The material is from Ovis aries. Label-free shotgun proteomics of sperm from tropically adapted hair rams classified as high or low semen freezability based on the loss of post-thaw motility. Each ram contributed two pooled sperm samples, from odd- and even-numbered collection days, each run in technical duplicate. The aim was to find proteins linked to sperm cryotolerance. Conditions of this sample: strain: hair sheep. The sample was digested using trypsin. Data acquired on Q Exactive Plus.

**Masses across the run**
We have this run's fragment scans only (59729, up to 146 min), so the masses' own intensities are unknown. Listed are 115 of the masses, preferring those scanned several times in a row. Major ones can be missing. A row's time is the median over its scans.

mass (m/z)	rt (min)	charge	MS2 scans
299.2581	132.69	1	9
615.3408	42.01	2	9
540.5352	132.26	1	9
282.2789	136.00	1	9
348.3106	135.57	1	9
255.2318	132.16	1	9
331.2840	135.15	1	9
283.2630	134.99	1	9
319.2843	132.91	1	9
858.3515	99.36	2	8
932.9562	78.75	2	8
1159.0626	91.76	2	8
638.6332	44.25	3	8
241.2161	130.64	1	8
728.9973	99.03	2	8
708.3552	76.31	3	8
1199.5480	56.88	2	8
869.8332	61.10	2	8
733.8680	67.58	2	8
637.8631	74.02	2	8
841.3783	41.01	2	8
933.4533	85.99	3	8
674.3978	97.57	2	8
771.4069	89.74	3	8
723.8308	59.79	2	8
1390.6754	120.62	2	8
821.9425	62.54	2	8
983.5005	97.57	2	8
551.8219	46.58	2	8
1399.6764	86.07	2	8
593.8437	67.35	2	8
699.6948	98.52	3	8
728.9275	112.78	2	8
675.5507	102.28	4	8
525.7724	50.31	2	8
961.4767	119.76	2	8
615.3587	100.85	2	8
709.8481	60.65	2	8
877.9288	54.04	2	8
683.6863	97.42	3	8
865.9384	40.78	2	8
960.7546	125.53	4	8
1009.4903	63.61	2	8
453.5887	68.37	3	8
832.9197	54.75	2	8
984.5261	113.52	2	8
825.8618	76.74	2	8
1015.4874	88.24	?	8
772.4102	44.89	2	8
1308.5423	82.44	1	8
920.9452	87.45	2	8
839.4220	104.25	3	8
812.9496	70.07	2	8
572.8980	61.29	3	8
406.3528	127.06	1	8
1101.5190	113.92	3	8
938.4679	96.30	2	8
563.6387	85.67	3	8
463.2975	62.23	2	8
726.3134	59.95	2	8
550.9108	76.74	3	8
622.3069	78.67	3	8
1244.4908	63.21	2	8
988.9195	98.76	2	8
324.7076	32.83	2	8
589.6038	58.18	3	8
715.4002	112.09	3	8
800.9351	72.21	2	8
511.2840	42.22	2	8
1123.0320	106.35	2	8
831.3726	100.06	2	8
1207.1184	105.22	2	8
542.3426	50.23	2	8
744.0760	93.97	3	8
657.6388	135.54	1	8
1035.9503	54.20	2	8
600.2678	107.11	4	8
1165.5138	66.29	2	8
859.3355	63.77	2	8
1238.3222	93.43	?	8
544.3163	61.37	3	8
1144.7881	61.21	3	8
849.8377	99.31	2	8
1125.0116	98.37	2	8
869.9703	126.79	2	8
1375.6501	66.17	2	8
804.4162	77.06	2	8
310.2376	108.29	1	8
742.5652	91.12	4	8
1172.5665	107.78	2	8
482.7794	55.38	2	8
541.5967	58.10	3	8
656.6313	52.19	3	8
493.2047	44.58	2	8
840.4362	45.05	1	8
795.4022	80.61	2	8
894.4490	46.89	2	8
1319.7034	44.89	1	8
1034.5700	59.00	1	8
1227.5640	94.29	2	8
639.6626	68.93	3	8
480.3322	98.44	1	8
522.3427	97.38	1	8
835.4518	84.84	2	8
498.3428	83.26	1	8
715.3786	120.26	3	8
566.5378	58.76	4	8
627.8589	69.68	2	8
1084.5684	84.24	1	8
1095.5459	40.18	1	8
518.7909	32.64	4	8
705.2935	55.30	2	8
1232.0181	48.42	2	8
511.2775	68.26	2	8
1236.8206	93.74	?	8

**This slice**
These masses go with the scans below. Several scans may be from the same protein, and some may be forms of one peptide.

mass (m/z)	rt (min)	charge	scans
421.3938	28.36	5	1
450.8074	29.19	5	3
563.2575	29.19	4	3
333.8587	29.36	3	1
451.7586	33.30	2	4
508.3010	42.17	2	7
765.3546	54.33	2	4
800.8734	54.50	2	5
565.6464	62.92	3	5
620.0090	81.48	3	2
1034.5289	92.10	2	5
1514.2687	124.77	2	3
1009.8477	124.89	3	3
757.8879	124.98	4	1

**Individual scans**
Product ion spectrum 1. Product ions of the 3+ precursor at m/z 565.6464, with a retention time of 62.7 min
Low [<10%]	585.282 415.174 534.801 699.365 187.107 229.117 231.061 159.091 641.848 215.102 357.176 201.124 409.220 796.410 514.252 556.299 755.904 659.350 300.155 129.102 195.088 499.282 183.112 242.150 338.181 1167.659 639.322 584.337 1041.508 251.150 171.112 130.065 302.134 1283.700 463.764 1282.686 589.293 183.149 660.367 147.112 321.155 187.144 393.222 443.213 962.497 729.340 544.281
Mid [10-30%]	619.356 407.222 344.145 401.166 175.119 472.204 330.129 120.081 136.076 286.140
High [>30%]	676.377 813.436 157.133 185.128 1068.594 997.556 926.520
Fragment assignments:
y1 +R	175.119
y2 +Y	338.181
y3 +A	409.220
y5 +PI	619.356
y6 +G	676.377
y7 +H	813.436
y7^2+	407.222
y8 +L	926.520
y8^2+	463.764
y9 +A	997.556
y9^2+	499.282
y10 +A	1068.594
y10^2+	534.801
y11 +V	1167.659
y11^2+	584.337
y12 +D	1282.686
y12^2+	641.848
y13^2+ +D	699.365
y14^2+ +L	755.904
b2 +LA	185.128
y2-17	321.155
y6-17	659.350
y7-17	796.410
a2	157.133
internal VA	171.112
internal DV-28	187.107
internal HG	195.088
internal LD-28	201.124
internal DV	215.102
internal LD	229.117
internal DD	231.061
internal VAA	242.150
internal LH	251.150
internal DVA	286.140
internal ALD	300.155
internal DDV	330.129
internal LDD	344.145
internal DVAA	357.176
internal AALH	393.222
internal DDVA	401.166
internal LDDV	443.213
Imm-Y	136.076
y12 13C	1283.700
Candidates:
#1 LALDDVAALHGPIAYR | 99%

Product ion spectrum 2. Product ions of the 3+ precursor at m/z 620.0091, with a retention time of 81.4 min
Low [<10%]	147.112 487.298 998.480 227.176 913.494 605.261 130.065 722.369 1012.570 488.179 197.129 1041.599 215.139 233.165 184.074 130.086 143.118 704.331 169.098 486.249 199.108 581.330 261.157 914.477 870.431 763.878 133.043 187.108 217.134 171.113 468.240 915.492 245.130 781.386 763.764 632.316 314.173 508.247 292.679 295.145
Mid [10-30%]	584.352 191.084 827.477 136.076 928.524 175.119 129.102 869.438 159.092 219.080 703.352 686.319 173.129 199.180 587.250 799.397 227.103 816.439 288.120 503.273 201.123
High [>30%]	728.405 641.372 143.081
Fragment assignments:
y1 +R	175.119
y4 +ALQ	487.298
y5 +P	584.352
y5^2+	292.679
y6 +G	641.372
y7 +S	728.405
y8 +V	827.477
y9 +T	928.524
y10 +L	1041.599
b2 +SM	219.080
b6	605.261
b7 +V	704.331
b5-18	488.179
b6-18	587.250
b7-18	686.319
b8-18	799.397
a2	191.084
internal PA	169.098
internal TV-28	173.129
internal VS	187.108
internal LT-18	197.129
internal LL-28	199.180
internal TV	201.123
internal LT	215.139
internal LL	227.176
internal TAD	288.120
internal DVV	314.173
Candidates:
#1 SMTADVVLLTVSGPALQR | 99%

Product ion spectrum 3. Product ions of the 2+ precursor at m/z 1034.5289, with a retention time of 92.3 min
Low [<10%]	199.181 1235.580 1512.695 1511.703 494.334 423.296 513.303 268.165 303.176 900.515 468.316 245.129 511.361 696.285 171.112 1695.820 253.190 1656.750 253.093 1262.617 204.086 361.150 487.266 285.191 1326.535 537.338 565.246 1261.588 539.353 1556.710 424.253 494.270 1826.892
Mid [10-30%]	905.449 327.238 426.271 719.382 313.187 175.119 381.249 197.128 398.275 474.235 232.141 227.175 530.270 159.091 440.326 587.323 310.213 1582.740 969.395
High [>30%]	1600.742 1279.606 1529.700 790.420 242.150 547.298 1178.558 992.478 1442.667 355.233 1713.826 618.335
Fragment assignments:
y1 +R	175.119
y2 +G	232.141
y3 +A	303.176
y5 +PF	547.298
y6 +A	618.335
y7 +T	719.382
y8 +A	790.420
y9 +D	905.449
y10 +S	992.478
y11 +W	1178.558
y12 +T	1279.606
y13 +Y	1442.667
y14 +S	1529.700
y15 +A	1600.742
y16 +L	1713.826
y17 +L	1826.892
b3 +GAL	242.150
b4 +L	355.233
b5 +L	468.316
b6 +A	539.353
y5-17	530.270
y12-18	1261.588
y14-18	1511.703
y15-18	1582.740
y16-18	1695.820
a4	327.238
a5	440.326
a6	511.361
internal LL-28	199.181
internal LL	227.175
internal PF	245.129
Imm-W	159.091
y14-18 13C	1512.695
Candidates:
#1 GALLLASYTWSDATAPFAGR | 99%

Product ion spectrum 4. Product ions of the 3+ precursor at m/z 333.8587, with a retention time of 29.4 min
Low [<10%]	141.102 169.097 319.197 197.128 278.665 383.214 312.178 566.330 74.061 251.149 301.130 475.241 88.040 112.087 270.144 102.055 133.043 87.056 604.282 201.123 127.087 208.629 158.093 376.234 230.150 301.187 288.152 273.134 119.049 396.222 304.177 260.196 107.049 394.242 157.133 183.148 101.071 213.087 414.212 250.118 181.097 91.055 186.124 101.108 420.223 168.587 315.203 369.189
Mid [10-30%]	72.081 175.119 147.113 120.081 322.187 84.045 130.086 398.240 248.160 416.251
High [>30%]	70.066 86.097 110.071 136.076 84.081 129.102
Fragment assignments:
y1 +K	147.113
y1^2+	74.061
y2 +T	248.160
y3 +A	319.197
y4 +P	416.251
y4^2+	208.629
b3 +ALH	322.187
y1-18	129.102
y1-17	130.086
y2-18	230.150
y3-18	301.187
y4-18	398.240
b3-18	304.177
a2	157.133
internal PA-28	141.102
internal PA	169.097
internal VP	197.128
internal LH	251.149
internal PAT	270.144
internal HY-28	273.134
internal HY	301.130
internal LHY	414.212
Imm-P	70.066
Imm-V	72.081
Imm-K-17	84.081
Imm-L/I	86.097
Imm-K	101.108
Imm-H	110.071
Imm-Y	136.076
Candidates:
#1 ALHYVPATK | 98%

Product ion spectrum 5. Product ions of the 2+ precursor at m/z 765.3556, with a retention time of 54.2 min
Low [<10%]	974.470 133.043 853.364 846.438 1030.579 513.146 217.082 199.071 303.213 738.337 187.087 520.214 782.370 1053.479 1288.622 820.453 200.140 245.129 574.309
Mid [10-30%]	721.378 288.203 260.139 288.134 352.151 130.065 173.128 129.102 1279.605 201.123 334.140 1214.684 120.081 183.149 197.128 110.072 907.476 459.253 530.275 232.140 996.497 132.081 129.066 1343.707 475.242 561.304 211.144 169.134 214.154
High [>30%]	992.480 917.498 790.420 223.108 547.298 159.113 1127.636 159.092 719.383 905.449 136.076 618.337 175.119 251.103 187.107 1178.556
Compared with scan 3, the neutral mass is about 538.35 Da lighter. Shared peaks include scan 3's y5, y6, y7, y8, y9, y10, y11 and y12.
Fragment assignments:
y1 +R	175.119
y2 +G	232.140
y5 +PFA	547.298
y6 +A	618.337
y7 +T	719.383
y8 +A	790.420
y9 +D	905.449
y10 +S	992.480
y11 +W	1178.556
y12 +T	1279.605
b2 +SY	251.103
b3 +T	352.151
y5-17	530.275
y10-18	974.470
b3-18	334.140
b4-18	520.214
a2	223.108
internal AG	129.066
internal PF	245.129
internal TW-28	260.139
internal TW	288.134
Imm-F	120.081
Imm-Y	136.076
Imm-W	159.092
Candidates:
#1 SYTWSDATAPFAGR | 99%

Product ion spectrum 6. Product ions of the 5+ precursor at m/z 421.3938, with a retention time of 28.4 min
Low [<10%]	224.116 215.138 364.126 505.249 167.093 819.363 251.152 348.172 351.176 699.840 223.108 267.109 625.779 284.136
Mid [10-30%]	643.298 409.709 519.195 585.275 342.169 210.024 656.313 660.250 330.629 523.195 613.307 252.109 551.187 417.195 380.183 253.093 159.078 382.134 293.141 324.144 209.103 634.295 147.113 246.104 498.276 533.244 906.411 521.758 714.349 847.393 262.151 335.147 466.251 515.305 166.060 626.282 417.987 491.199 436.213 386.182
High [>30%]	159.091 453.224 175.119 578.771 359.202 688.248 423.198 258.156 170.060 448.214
Fragment assignments:
y1 +R	175.119
y2 +S	262.151
y3 +P	359.202
y4 +R	515.305
y4^2+	258.156
y7^2+ +STD	409.709
y8^2+ +S	453.224
y9^2+ +H	521.758
y9^3+	348.172
y11^2+ +GG	578.771
y11^3+	386.182
y12^2+ +E	643.298
y13^2+ +I	699.840
b2 +WH	324.144
y4-17	498.276
y5-17	613.307
y6-17	714.349
y12-18^2+	634.295
precursor-17^5+	417.987
internal HI	251.152
internal GGH	252.109
internal HD	253.093
internal EH	267.109
internal HDE-18	364.126
internal HDE	382.134
internal HDEH	519.195
Imm-W	159.091
Candidates:
#1 WHDEHIEGGHSSTDRPSR | 99%

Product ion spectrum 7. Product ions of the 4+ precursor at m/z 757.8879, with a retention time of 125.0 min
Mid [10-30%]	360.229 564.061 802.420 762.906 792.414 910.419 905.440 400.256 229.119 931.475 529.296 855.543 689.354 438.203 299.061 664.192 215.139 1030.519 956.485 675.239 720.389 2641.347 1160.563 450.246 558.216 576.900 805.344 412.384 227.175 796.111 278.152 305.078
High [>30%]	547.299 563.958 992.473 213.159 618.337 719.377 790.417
Fragment assignments:
y4	450.246
y5 +P	547.299
y6 +A	618.337
y7 +T	719.377
y8 +A	790.417
y9 +D	905.440
y10 +S	992.473
b2 +VI	213.159
b3 +F	360.229
y11-18	1160.563
Candidates:
#1 VIFYPAPGDGALLLASYTWSDATAPFAGR via the M+1 peak | 90%

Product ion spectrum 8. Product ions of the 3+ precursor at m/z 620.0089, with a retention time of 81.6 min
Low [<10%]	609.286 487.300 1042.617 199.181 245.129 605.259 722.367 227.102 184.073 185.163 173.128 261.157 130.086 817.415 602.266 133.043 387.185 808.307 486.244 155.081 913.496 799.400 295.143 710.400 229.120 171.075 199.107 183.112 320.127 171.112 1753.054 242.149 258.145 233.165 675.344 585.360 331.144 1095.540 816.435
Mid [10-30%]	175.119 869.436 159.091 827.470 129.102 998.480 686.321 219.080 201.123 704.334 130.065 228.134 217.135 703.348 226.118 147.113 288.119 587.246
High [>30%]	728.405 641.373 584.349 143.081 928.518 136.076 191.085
Same precursor as scan 2 and at about the same time. Shared peaks include that scan's b7, y1, y4, y5, y6, y7, y8 and y9.
Fragment assignments:
y1 +R	175.119
y4 +ALQ	487.300
y5 +P	584.349
y6 +G	641.373
y7 +S	728.405
y8 +V	827.470
y9 +T	928.518
b2 +SM	219.080
b3 +T	320.127
b6 +ADV	605.259
b7 +V	704.334
b8 +L	817.415
y7-18	710.400
b6-18	587.246
b7-18	686.321
b8-18	799.400
a2	191.085
internal GP	155.081
internal TV-28	173.128
internal TV-18	183.112
internal TV	201.123
internal GPA	226.118
internal LQ	242.149
internal TAD	288.119
internal TADV	387.185
Candidates:
#1 SMTADVVLLTVSGPALQR | 99%

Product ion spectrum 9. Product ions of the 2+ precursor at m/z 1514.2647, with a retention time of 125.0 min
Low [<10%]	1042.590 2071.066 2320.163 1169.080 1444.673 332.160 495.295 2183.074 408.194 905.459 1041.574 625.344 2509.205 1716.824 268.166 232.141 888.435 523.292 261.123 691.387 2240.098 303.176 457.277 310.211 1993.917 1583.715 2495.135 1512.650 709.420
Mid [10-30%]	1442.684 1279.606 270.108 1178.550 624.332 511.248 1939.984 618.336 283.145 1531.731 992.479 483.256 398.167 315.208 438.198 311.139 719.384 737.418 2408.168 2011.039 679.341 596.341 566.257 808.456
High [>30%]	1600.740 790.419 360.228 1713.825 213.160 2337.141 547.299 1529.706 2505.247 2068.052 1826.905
Compared with scan 3, this peptide measures about 959.47 Da heavier. The peaks in common include that scan's y8, y10, y11, y12, y14, y15, y16 and y17.
Fragment assignments:
y2 +GR	232.141
y3 +A	303.176
y5 +PF	547.299
y6 +A	618.336
y7 +T	719.384
y8 +A	790.419
y10 +SD	992.479
y11 +W	1178.550
y12 +T	1279.606
y14 +SY	1529.706
y15 +A	1600.740
y16 +L	1713.825
y17 +L	1826.905
y18 +L	1939.984
y19 +A	2011.039
y20 +G	2068.052
y21 +D	2183.074
y22 +G	2240.098
y23 +P	2337.141
y23^2+	1169.080
y24 +A	2408.168
y25 +P	2505.247
b2 +VI	213.160
b3 +F	360.228
b4 +Y	523.292
b6 +PA	691.387
y15-17	1583.715
a4	495.295
internal YP	261.123
internal PGD	270.108
internal FY-28	283.145
internal FY	311.139
internal YPA	332.160
internal PGDGA	398.167
internal FYP	408.194
internal PAPGD	438.198
internal PGDGAL	511.248
Candidates:
#1 VIFYPAPGDGALLLASYTWSDATAPFAGR | 99%

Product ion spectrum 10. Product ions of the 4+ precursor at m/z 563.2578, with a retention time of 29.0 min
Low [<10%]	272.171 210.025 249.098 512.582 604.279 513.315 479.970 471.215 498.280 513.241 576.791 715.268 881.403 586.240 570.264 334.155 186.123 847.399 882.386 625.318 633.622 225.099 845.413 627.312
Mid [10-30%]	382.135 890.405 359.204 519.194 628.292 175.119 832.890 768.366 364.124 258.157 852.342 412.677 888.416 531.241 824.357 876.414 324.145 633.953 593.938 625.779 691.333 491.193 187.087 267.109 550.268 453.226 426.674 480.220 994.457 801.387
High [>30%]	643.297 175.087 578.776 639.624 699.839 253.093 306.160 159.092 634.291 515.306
Compared with scan 6, the neutral mass is about 147.07 Da heavier. Shared peaks include that scan's y1, y3, y4, y4^2+, y8^2+, y11^2+, y12^2+ and y13^2+. Shifted by that mass: that scan's b2 to 471.215 (b3 here).
Fragment assignments:
y1 +R	175.119
y3 +PS	359.204
y4 +R	515.306
y4^2+	258.157
y8^2+	453.226
y10^2+ +GH	550.268
y11^2+ +G	578.776
y12^2+ +E	643.297
y13^2+ +I	699.839
y14^2+ +H	768.366
y14^3+	512.582
y15^2+ +E	832.890
y16^2+ +D	890.405
y16^3+	593.938
y17^3+ +H	639.624
y17^4+	479.970
b2 +FW	334.155
b3 +H	471.215
b4 +D	586.240
b6 +EH	852.342
b6^2+	426.674
y4-17	498.280
y7-17	801.387
y8-17	888.416
y9-17^2+	513.241
y11-17^2+	570.264
y12-18^2+	634.291
y13-17^2+	691.333
y16-18^2+	881.403
a2	306.160
internal HS	225.099
internal EH-18	249.098
internal HD	253.093
internal EH	267.109
internal WH	324.145
internal HDE-18	364.124
internal HDE	382.135
internal HDEH	519.194
Imm-W	159.092
y17^4+ 13C	480.220
Candidates:
#1 FWHDEHIEGGHSSTDRPSR | 99%

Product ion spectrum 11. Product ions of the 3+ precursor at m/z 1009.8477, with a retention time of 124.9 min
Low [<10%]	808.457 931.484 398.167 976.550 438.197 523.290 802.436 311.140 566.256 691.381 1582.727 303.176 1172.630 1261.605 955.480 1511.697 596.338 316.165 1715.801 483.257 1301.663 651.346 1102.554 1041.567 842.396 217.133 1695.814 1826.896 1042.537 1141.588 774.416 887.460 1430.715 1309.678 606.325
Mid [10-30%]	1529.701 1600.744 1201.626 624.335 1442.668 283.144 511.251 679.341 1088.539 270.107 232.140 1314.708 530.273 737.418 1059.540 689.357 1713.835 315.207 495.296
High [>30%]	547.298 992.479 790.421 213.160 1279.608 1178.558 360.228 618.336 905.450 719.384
Same neutral mass as scan 9, at another charge and at about the same time. Recurring here: scan 9's y8, y10, y11, y12, y14, y15, y16 and y17.
Fragment assignments:
y2 +GR	232.140
y3 +A	303.176
y5 +PF	547.298
y6 +A	618.336
y7 +T	719.384
y8 +A	790.421
y9 +D	905.450
y10 +S	992.479
y11 +W	1178.558
y12 +T	1279.608
y13 +Y	1442.668
y14 +S	1529.701
y15 +A	1600.744
y16 +L	1713.835
y17 +L	1826.896
b2 +VI	213.160
b3 +F	360.228
b4 +Y	523.290
b6 +PA	691.381
b11	1088.539
b12 +L	1201.626
b13 +L	1314.708
y5-17	530.273
y12-18	1261.605
y14-18	1511.697
y15-18	1582.727
y16-18	1695.814
a4	495.296
internal PGD	270.107
internal FY-28	283.144
internal FY	311.140
internal APF	316.165
internal PGDGA	398.167
internal PAPGD	438.197
internal PGDGAL	511.251
Candidates:
#1 VIFYPAPGDGALLLASYTWSDATAPFAGR | 99%
Probable co-eluting peptide: LVEEQENKFQAAVLEELQELSNEALR [z=3] - y6 689.357, y7 802.436, y8 931.484, y9 1059.540, y10 1172.630, y11 1301.663, y12 1430.715

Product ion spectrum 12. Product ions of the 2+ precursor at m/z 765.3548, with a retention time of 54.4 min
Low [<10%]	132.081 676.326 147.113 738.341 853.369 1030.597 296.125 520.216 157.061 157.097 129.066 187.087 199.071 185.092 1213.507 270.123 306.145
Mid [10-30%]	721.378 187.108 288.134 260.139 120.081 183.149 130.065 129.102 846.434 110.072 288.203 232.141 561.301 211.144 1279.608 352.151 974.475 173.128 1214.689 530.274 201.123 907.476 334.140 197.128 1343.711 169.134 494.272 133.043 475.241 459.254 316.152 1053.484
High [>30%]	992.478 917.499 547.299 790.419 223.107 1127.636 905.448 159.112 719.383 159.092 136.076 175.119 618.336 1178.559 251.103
Same precursor as scan 5 and at about the same time. The peaks in common include scan 5's y5, y6, y7, y8, y9, y10, y11 and y12.
Fragment assignments:
y1 +R	175.119
y2 +G	232.141
y5 +PFA	547.299
y6 +A	618.336
y7 +T	719.383
y8 +A	790.419
y9 +D	905.448
y10 +S	992.478
y11 +W	1178.559
y12 +T	1279.608
b2 +SY	251.103
b3 +T	352.151
y5-17	530.274
y10-18	974.475
b3-18	334.140
b4-18	520.216
a2	223.107
internal AG	129.066
internal TW-28	260.139
internal TW-18	270.123
internal TW	288.134
Imm-F	120.081
Imm-Y	136.076
Imm-W	159.092
Candidates:
#1 SYTWSDATAPFAGR | 99%

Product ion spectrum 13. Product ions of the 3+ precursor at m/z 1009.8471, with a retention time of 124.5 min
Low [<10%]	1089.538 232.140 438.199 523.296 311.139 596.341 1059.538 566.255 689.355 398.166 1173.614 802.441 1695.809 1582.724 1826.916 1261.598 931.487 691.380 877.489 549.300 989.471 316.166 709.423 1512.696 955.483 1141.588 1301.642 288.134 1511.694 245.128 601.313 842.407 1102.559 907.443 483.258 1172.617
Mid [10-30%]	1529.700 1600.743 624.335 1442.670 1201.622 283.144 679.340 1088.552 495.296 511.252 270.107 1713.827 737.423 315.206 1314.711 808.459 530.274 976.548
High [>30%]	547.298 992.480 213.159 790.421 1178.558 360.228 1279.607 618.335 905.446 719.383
The same precursor as scan 11 and at about the same time. Recurring here: that scan's y10, y11, y12, y13, y14, y15, y16 and y17.
Fragment assignments:
y2 +GR	232.140
y5 +PFA	547.298
y6 +A	618.335
y7 +T	719.383
y8 +A	790.421
y9 +D	905.446
y10 +S	992.480
y11 +W	1178.558
y12 +T	1279.607
y13 +Y	1442.670
y14 +S	1529.700
y15 +A	1600.743
y16 +L	1713.827
y17 +L	1826.916
b2 +VI	213.159
b3 +F	360.228
b4 +Y	523.296
b6 +PA	691.380
b12	1201.622
b13 +L	1314.711
y5-17	530.274
y6-17	601.313
y12-18	1261.598
y14-18	1511.694
y15-18	1582.724
y16-18	1695.809
a4	495.296
internal PF	245.128
internal PGD	270.107
internal FY-28	283.144
internal TW	288.134
internal FY	311.139
internal APF	316.166
internal PGDGA	398.166
internal PAPGD	438.199
internal PGDGAL	511.252
y14-18 13C	1512.696
Candidates:
#1 VIFYPAPGDGALLLASYTWSDATAPFAGR | 99%

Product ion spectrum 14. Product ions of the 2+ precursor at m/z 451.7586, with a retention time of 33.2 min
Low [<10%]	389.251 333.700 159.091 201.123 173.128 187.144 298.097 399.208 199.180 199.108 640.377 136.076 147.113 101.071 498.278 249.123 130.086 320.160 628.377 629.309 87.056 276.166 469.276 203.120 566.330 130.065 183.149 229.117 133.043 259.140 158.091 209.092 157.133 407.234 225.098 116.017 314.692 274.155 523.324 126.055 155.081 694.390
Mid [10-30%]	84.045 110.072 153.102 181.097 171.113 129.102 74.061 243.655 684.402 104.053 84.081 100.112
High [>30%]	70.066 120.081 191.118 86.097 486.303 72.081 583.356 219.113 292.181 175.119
Fragment assignments:
y1 +R	175.119
y2 +T	276.166
y3 +L	389.251
y4 +P	486.303
y4^2+	243.655
y5 +P	583.356
y5^2+	292.181
y6 +T	684.402
b2 +AF	219.113
b3 +T	320.160
y1-17	158.091
y2-17	259.140
y4-17	469.276
y5-17	566.330
y6-18^2+	333.700
y7-18^2+	407.234
a2	191.118
internal TP-28	171.113
internal TP-18	181.097
internal TP	199.108
internal FT	249.123
Imm-P	70.066
Imm-T	74.061
Imm-L/I	86.097
Imm-F	120.081
Candidates:
#1 AFTPPLTR | 99%

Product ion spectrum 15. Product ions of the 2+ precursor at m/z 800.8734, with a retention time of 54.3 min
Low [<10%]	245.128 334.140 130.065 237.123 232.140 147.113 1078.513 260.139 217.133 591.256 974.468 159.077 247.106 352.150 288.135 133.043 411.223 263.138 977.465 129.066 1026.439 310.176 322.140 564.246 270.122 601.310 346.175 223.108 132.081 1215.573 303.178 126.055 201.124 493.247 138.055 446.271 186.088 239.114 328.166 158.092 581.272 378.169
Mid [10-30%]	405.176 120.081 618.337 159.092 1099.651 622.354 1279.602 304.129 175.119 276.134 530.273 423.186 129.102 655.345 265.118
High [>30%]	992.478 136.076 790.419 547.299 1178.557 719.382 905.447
Against scan 5, the neutral mass is about 71.04 Da heavier. Shared peaks include that scan's y5, y6, y7, y8, y9, y10, y11 and y12. Shifted by that mass: scan 5's b2 to 322.140 (b3 here), b3 to 423.186 (b4 here).
Fragment assignments:
y1 +R	175.119
y2 +G	232.140
y3 +A	303.178
y5 +PF	547.299
y6 +A	618.337
y7 +T	719.382
y8 +A	790.419
y9 +D	905.447
y10 +S	992.478
y11 +W	1178.557
y12 +T	1279.602
b2 +AS	159.077
b3 +Y	322.140
b4 +T	423.186
y1-17	158.092
y5-17	530.273
y6-17	601.310
y10-18	974.468
y11-17^2+	581.272
b3-18	304.129
b4-18	405.176
b5-18	591.256
internal AG	129.066
internal PF-28	217.133
internal YT-28	237.123
internal PF	245.128
internal YT-18	247.106
internal TW-28	260.139
internal YT	265.118
internal TW-18	270.122
internal FAG	276.134
internal TW	288.135
internal SYT-18	334.140
internal SYT	352.150
Imm-F	120.081
Imm-Y	136.076
Imm-W	159.092
Candidates:
#1 ASYTWSDATAPFAGR | 99%

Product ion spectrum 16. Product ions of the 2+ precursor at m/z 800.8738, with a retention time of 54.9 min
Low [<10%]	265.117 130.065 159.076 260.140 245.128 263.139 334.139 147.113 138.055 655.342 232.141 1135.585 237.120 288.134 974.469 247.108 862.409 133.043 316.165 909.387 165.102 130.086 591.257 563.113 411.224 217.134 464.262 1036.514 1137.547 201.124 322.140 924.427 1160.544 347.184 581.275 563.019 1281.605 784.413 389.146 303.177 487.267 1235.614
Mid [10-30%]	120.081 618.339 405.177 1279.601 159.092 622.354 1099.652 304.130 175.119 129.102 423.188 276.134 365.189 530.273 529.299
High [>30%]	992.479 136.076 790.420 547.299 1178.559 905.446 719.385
The same precursor as scan 15. Recurring here: scan 15's y5, y6, y7, y8, y9, y10, y11 and y12.
Fragment assignments:
y1 +R	175.119
y2 +G	232.141
y3 +A	303.177
y5 +PF	547.299
y6 +A	618.339
y7 +T	719.385
y8 +A	790.420
y9 +D	905.446
y10 +S	992.479
y11 +W	1178.559
y12 +T	1279.601
b2 +AS	159.076
b3 +Y	322.140
b4 +T	423.188
y5-17	530.273
y10-18	974.469
y11-18	1160.544
y11-17^2+	581.275
b3-18	304.130
b4-18	405.177
b5-18	591.257
internal PF-28	217.134
internal PF	245.128
internal YT-18	247.108
internal TW-28	260.140
internal YT	265.117
internal FAG	276.134
internal TW	288.134
internal APF	316.165
internal WSD	389.146
Imm-F	120.081
Imm-Y	136.076
Imm-W	159.092
Candidates:
#1 ASYTWSDATAPFAGR | 99%

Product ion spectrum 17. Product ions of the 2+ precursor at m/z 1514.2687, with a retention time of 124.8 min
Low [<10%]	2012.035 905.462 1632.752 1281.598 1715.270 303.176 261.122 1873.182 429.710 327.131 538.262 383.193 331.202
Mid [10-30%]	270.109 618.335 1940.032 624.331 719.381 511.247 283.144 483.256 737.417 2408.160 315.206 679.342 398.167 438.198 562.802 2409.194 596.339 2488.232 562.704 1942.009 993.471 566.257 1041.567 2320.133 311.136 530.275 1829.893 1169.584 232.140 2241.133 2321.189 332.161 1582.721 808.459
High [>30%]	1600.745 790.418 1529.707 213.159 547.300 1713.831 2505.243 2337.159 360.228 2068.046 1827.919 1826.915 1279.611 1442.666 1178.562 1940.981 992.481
Same neutral mass as scan 11, in a different charge state and at about the same time. Recurring here: scan 11's y10, y11, y12, y13, y14, y15, y16 and y17.
Fragment assignments:
y2 +GR	232.140
y3 +A	303.176
y5 +PF	547.300
y6 +A	618.335
y7 +T	719.381
y8 +A	790.418
y9 +D	905.462
y10 +S	992.481
y11 +W	1178.562
y12 +T	1279.611
y13 +Y	1442.666
y14 +S	1529.707
y15 +A	1600.745
y16 +L	1713.831
y17 +L	1826.915
y20 +GAL	2068.046
y23 +PGD	2337.159
y24 +A	2408.160
y25 +P	2505.243
b2 +VI	213.159
b3 +F	360.228
y5-17	530.275
y15-18	1582.721
y23-17	2320.133
y25-17	2488.232
internal YP	261.122
internal PGD	270.109
internal PGDG	327.131
internal YPA	332.161
internal PGDGA	398.167
internal PAPGD	438.198
y17 13C	1827.919
Candidates:
#1 VIFYPAPGDGALLLASYTWSDATAPFAGR | 99%

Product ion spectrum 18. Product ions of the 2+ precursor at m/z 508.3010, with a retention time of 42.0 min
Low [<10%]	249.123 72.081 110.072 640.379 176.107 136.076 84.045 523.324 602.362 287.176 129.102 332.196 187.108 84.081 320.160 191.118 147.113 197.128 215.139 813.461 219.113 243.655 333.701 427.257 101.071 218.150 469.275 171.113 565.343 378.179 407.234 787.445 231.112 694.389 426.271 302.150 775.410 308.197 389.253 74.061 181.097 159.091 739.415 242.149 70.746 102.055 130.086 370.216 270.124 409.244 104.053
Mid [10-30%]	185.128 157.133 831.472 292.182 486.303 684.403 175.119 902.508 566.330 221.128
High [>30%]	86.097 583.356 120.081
Against scan 14, this peptide measures about 113.08 Da heavier. The peaks in common include scan 14's y1, y3, y4, y4^2+, y5, y5^2+ and y6. Moved by the same mass: that scan's b2 to 332.196 (b3 here).
Fragment assignments:
y1 +R	175.119
y3 +LT	389.253
y4 +P	486.303
y4^2+	243.655
y5 +P	583.356
y5^2+	292.182
y6 +T	684.403
y7 +F	831.472
y8 +A	902.508
b2 +IA	185.128
b3 +F	332.196
y4-17	469.275
y5-18	565.343
y5-17	566.330
y6-18^2+	333.701
y7-18	813.461
y7-18^2+	407.234
a2	157.133
internal AF-28	191.118
internal LT-18	197.128
internal LT	215.139
internal AF	219.113
internal FT-28	221.128
internal FT-18	231.112
internal FT	249.123
internal AFT-18	302.150
internal PPL	308.197
internal AFT	320.160
internal TPPL	409.244
Imm-T	74.061
Imm-L/I	86.097
Imm-F	120.081
Candidates:
#1 IAFTPPLTR | 99%

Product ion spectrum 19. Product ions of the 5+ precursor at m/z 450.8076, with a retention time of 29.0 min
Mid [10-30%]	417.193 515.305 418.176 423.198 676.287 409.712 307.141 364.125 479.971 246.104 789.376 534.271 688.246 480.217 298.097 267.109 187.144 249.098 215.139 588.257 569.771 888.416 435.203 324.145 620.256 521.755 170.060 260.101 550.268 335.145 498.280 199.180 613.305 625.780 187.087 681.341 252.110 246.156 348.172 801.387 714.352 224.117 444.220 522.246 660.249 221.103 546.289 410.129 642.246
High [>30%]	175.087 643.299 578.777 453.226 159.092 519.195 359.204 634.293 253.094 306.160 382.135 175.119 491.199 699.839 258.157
Same neutral mass as scan 10, in a different charge state and at about the same time. The peaks in common include that scan's y3, y4, y4^2+, y8^2+, y10^2+, y11^2+, y12^2+ and y13^2+.
Fragment assignments:
y1 +R	175.119
y3 +PS	359.204
y4 +R	515.305
y4^2+	258.157
y7^2+ +STD	409.712
y8^2+ +S	453.226
y9^2+ +H	521.755
y9^3+	348.172
y10^2+ +G	550.268
y11^2+ +G	578.777
y12^2+ +E	643.299
y13^2+ +I	699.839
y4-17	498.280
y5-17	613.305
y6-17	714.352
y7-17	801.387
y8-17	888.416
y8-18^2+	444.220
y11-18^2+	569.771
y12-18^2+	634.293
a2	306.160
internal EH-18	249.098
internal GGH	252.110
internal HD	253.094
internal EH	267.109
internal WH	324.145
internal HDE-18	364.125
internal HDE	382.135
internal HDEH	519.195
Imm-W	159.092
Candidates:
#1 FWHDEHIEGGHSSTDRPSR | 99%

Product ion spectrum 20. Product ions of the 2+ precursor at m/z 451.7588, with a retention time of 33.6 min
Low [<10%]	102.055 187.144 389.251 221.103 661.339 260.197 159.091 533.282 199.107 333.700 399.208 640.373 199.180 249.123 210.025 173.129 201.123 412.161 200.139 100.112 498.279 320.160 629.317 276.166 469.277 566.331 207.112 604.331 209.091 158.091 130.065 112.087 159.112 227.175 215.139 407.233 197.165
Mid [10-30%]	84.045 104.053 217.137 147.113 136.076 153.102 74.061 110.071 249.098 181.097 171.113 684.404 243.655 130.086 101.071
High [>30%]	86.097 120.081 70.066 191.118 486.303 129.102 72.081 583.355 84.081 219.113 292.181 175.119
Same precursor as scan 14 and at about the same time. Recurring here: scan 14's y1, y2, y3, y4, y4^2+, y5, y5^2+ and y6.
Fragment assignments:
y1 +R	175.119
y2 +T	276.166
y3 +L	389.251
y4 +P	486.303
y4^2+	243.655
y5 +P	583.355
y5^2+	292.181
y6 +T	684.404
b2 +AF	219.113
b3 +T	320.160
y1-17	158.091
y4-17	469.277
y5-17	566.331
y6-18^2+	333.700
y7-18^2+	407.233
a2	191.118
internal TP-28	171.113
internal TP-18	181.097
internal LT-28	187.144
internal TP	199.107
internal LT	215.139
internal FT	249.123
Imm-P	70.066
Imm-T	74.061
Imm-L/I	86.097
Imm-R-17	112.087
Imm-F	120.081
Candidates:
#1 AFTPPLTR | 99%

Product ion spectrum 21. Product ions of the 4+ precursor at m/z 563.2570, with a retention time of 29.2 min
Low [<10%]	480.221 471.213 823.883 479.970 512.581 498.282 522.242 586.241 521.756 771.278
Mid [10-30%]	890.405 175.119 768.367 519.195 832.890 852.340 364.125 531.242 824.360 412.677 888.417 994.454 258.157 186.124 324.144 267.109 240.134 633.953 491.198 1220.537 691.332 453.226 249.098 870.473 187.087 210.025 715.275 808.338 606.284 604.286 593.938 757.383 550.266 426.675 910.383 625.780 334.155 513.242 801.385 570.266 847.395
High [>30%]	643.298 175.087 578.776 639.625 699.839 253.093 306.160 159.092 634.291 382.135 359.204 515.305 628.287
The same neutral mass as scan 19, in a different charge state and at about the same time. Recurring here: scan 19's y4, y4^2+, y8^2+, y9^2+, y10^2+, y11^2+, y12^2+ and y13^2+.
Fragment assignments:
y1 +R	175.119
y3 +PS	359.204
y4 +R	515.305
y4^2+	258.157
y8^2+	453.226
y9^2+ +H	521.756
y10^2+ +G	550.266
y11^2+ +G	578.776
y12^2+ +E	643.298
y13^2+ +I	699.839
y14^2+ +H	768.367
y14^3+	512.581
y15^2+ +E	832.890
y16^2+ +D	890.405
y16^3+	593.938
y17^3+ +H	639.625
y17^4+	479.970
b2 +FW	334.155
b3 +H	471.213
b4 +D	586.241
b6 +EH	852.340
b6^2+	426.675
y4-17	498.282
y7-17	801.385
y8-17	888.417
y9-17^2+	513.242
y11-17^2+	570.266
y12-18^2+	634.291
y13-17^2+	691.332
y15-18^2+	823.883
a2	306.160
internal EH-18	249.098
internal HD	253.093
internal EH	267.109
internal WH	324.144
internal HDE-18	364.125
internal HDE	382.135
internal HDEH	519.195
Imm-W	159.092
y17^4+ 13C	480.221
Candidates:
#1 FWHDEHIEGGHSSTDRPSR | 99%

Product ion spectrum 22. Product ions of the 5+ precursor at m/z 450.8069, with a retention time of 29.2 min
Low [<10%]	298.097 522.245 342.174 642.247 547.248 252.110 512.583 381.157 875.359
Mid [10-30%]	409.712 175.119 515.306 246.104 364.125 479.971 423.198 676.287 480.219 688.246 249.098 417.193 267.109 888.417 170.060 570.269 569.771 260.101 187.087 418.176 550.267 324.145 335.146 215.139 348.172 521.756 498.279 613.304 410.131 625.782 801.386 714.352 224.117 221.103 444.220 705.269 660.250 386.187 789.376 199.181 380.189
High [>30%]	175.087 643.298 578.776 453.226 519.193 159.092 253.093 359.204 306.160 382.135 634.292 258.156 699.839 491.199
The same neutral mass as scan 21, in a different charge state and at about the same time. Shared peaks include scan 21's y4^2+, y8^2+, y9^2+, y10^2+, y11^2+, y12^2+, y13^2+ and y14^3+.
Fragment assignments:
y1 +R	175.119
y3 +PS	359.204
y4 +R	515.306
y4^2+	258.156
y7^2+ +STD	409.712
y8^2+ +S	453.226
y9^2+ +H	521.756
y9^3+	348.172
y10^2+ +G	550.267
y11^2+ +G	578.776
y11^3+	386.187
y12^2+ +E	643.298
y13^2+ +I	699.839
y14^3+ +H	512.583
y3-17	342.174
y4-17	498.279
y5-17	613.304
y6-17	714.352
y7-17	801.386
y8-17	888.417
y8-18^2+	444.220
y11-18^2+	569.771
y11-17^2+	570.269
y12-18^2+	634.292
a2	306.160
internal EH-18	249.098
internal GGH	252.110
internal HD	253.093
internal EH	267.109
internal WH	324.145
internal HDE-18	364.125
internal HDE	382.135
internal HDEH	519.193
Imm-W	159.092
Candidates:
#1 FWHDEHIEGGHSSTDRPSR | 99%

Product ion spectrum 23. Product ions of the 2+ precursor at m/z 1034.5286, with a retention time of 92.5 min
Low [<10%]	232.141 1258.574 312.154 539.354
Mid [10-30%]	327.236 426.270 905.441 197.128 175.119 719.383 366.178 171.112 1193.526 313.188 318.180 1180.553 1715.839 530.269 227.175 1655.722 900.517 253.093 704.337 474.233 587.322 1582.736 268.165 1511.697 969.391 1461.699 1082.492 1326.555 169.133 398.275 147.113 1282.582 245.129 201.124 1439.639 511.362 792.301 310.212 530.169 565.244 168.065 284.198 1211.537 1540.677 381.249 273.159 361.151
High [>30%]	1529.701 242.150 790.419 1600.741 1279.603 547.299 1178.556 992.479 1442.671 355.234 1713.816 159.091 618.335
Same precursor as scan 3 and at about the same time. The peaks in common include scan 3's y9, y10, y11, y12, y13, y14, y15 and y16.
Fragment assignments:
y1 +R	175.119
y2 +G	232.141
y5 +PFA	547.299
y6 +A	618.335
y7 +T	719.383
y8 +A	790.419
y9 +D	905.441
y10 +S	992.479
y11 +W	1178.556
y12 +T	1279.603
y13 +Y	1442.671
y14 +S	1529.701
y15 +A	1600.741
y16 +L	1713.816
b3 +GAL	242.150
b4 +L	355.234
b6 +LA	539.354
y5-17	530.269
y14-18	1511.697
y15-18	1582.736
a4	327.236
a6	511.362
internal LL	227.175
internal PF	245.129
Imm-W	159.091
Candidates:
#1 GALLLASYTWSDATAPFAGR | 99%

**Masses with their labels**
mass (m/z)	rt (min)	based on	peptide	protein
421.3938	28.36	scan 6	WHDEHIEGGHSSTDRPSR	IL4I1
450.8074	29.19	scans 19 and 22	FWHDEHIEGGHSSTDRPSR	IL4I1
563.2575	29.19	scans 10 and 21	FWHDEHIEGGHSSTDRPSR	IL4I1
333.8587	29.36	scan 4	ALHYVPATK	IL4I1
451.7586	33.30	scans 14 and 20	AFTPPLTR	IL4I1
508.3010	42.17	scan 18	IAFTPPLTR	IL4I1
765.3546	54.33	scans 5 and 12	SYTWSDATAPFAGR	IL4I1
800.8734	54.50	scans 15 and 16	ASYTWSDATAPFAGR	IL4I1
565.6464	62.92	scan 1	LALDDVAALHGPIAYR	IL4I1
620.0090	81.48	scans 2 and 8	SMTADVVLLTVSGPALQR	IL4I1
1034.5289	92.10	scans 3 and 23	GALLLASYTWSDATAPFAGR	IL4I1
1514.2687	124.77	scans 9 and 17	VIFYPAPGDGALLLASYTWSDATAPFAGR	IL4I1
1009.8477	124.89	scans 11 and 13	VIFYPAPGDGALLLASYTWSDATAPFAGR	IL4I1
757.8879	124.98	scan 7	VIFYPAPGDGALLLASYTWSDATAPFAGR via the M+1 peak	IL4I1

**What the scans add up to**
- Scans 1, 2, 3, 4, 5, 6, 7, 8, 9, 10, 11, 12, 13, 14, 15, 16, 17, 18, 19, 20, 21, 22 and 23: 11 peptides of Interleukin 4 induced 1 (IL4I1, A0AC11BKJ6). These scans cover residues 377-403, 411-419, 428-475 and 483-498 of its 641 residues.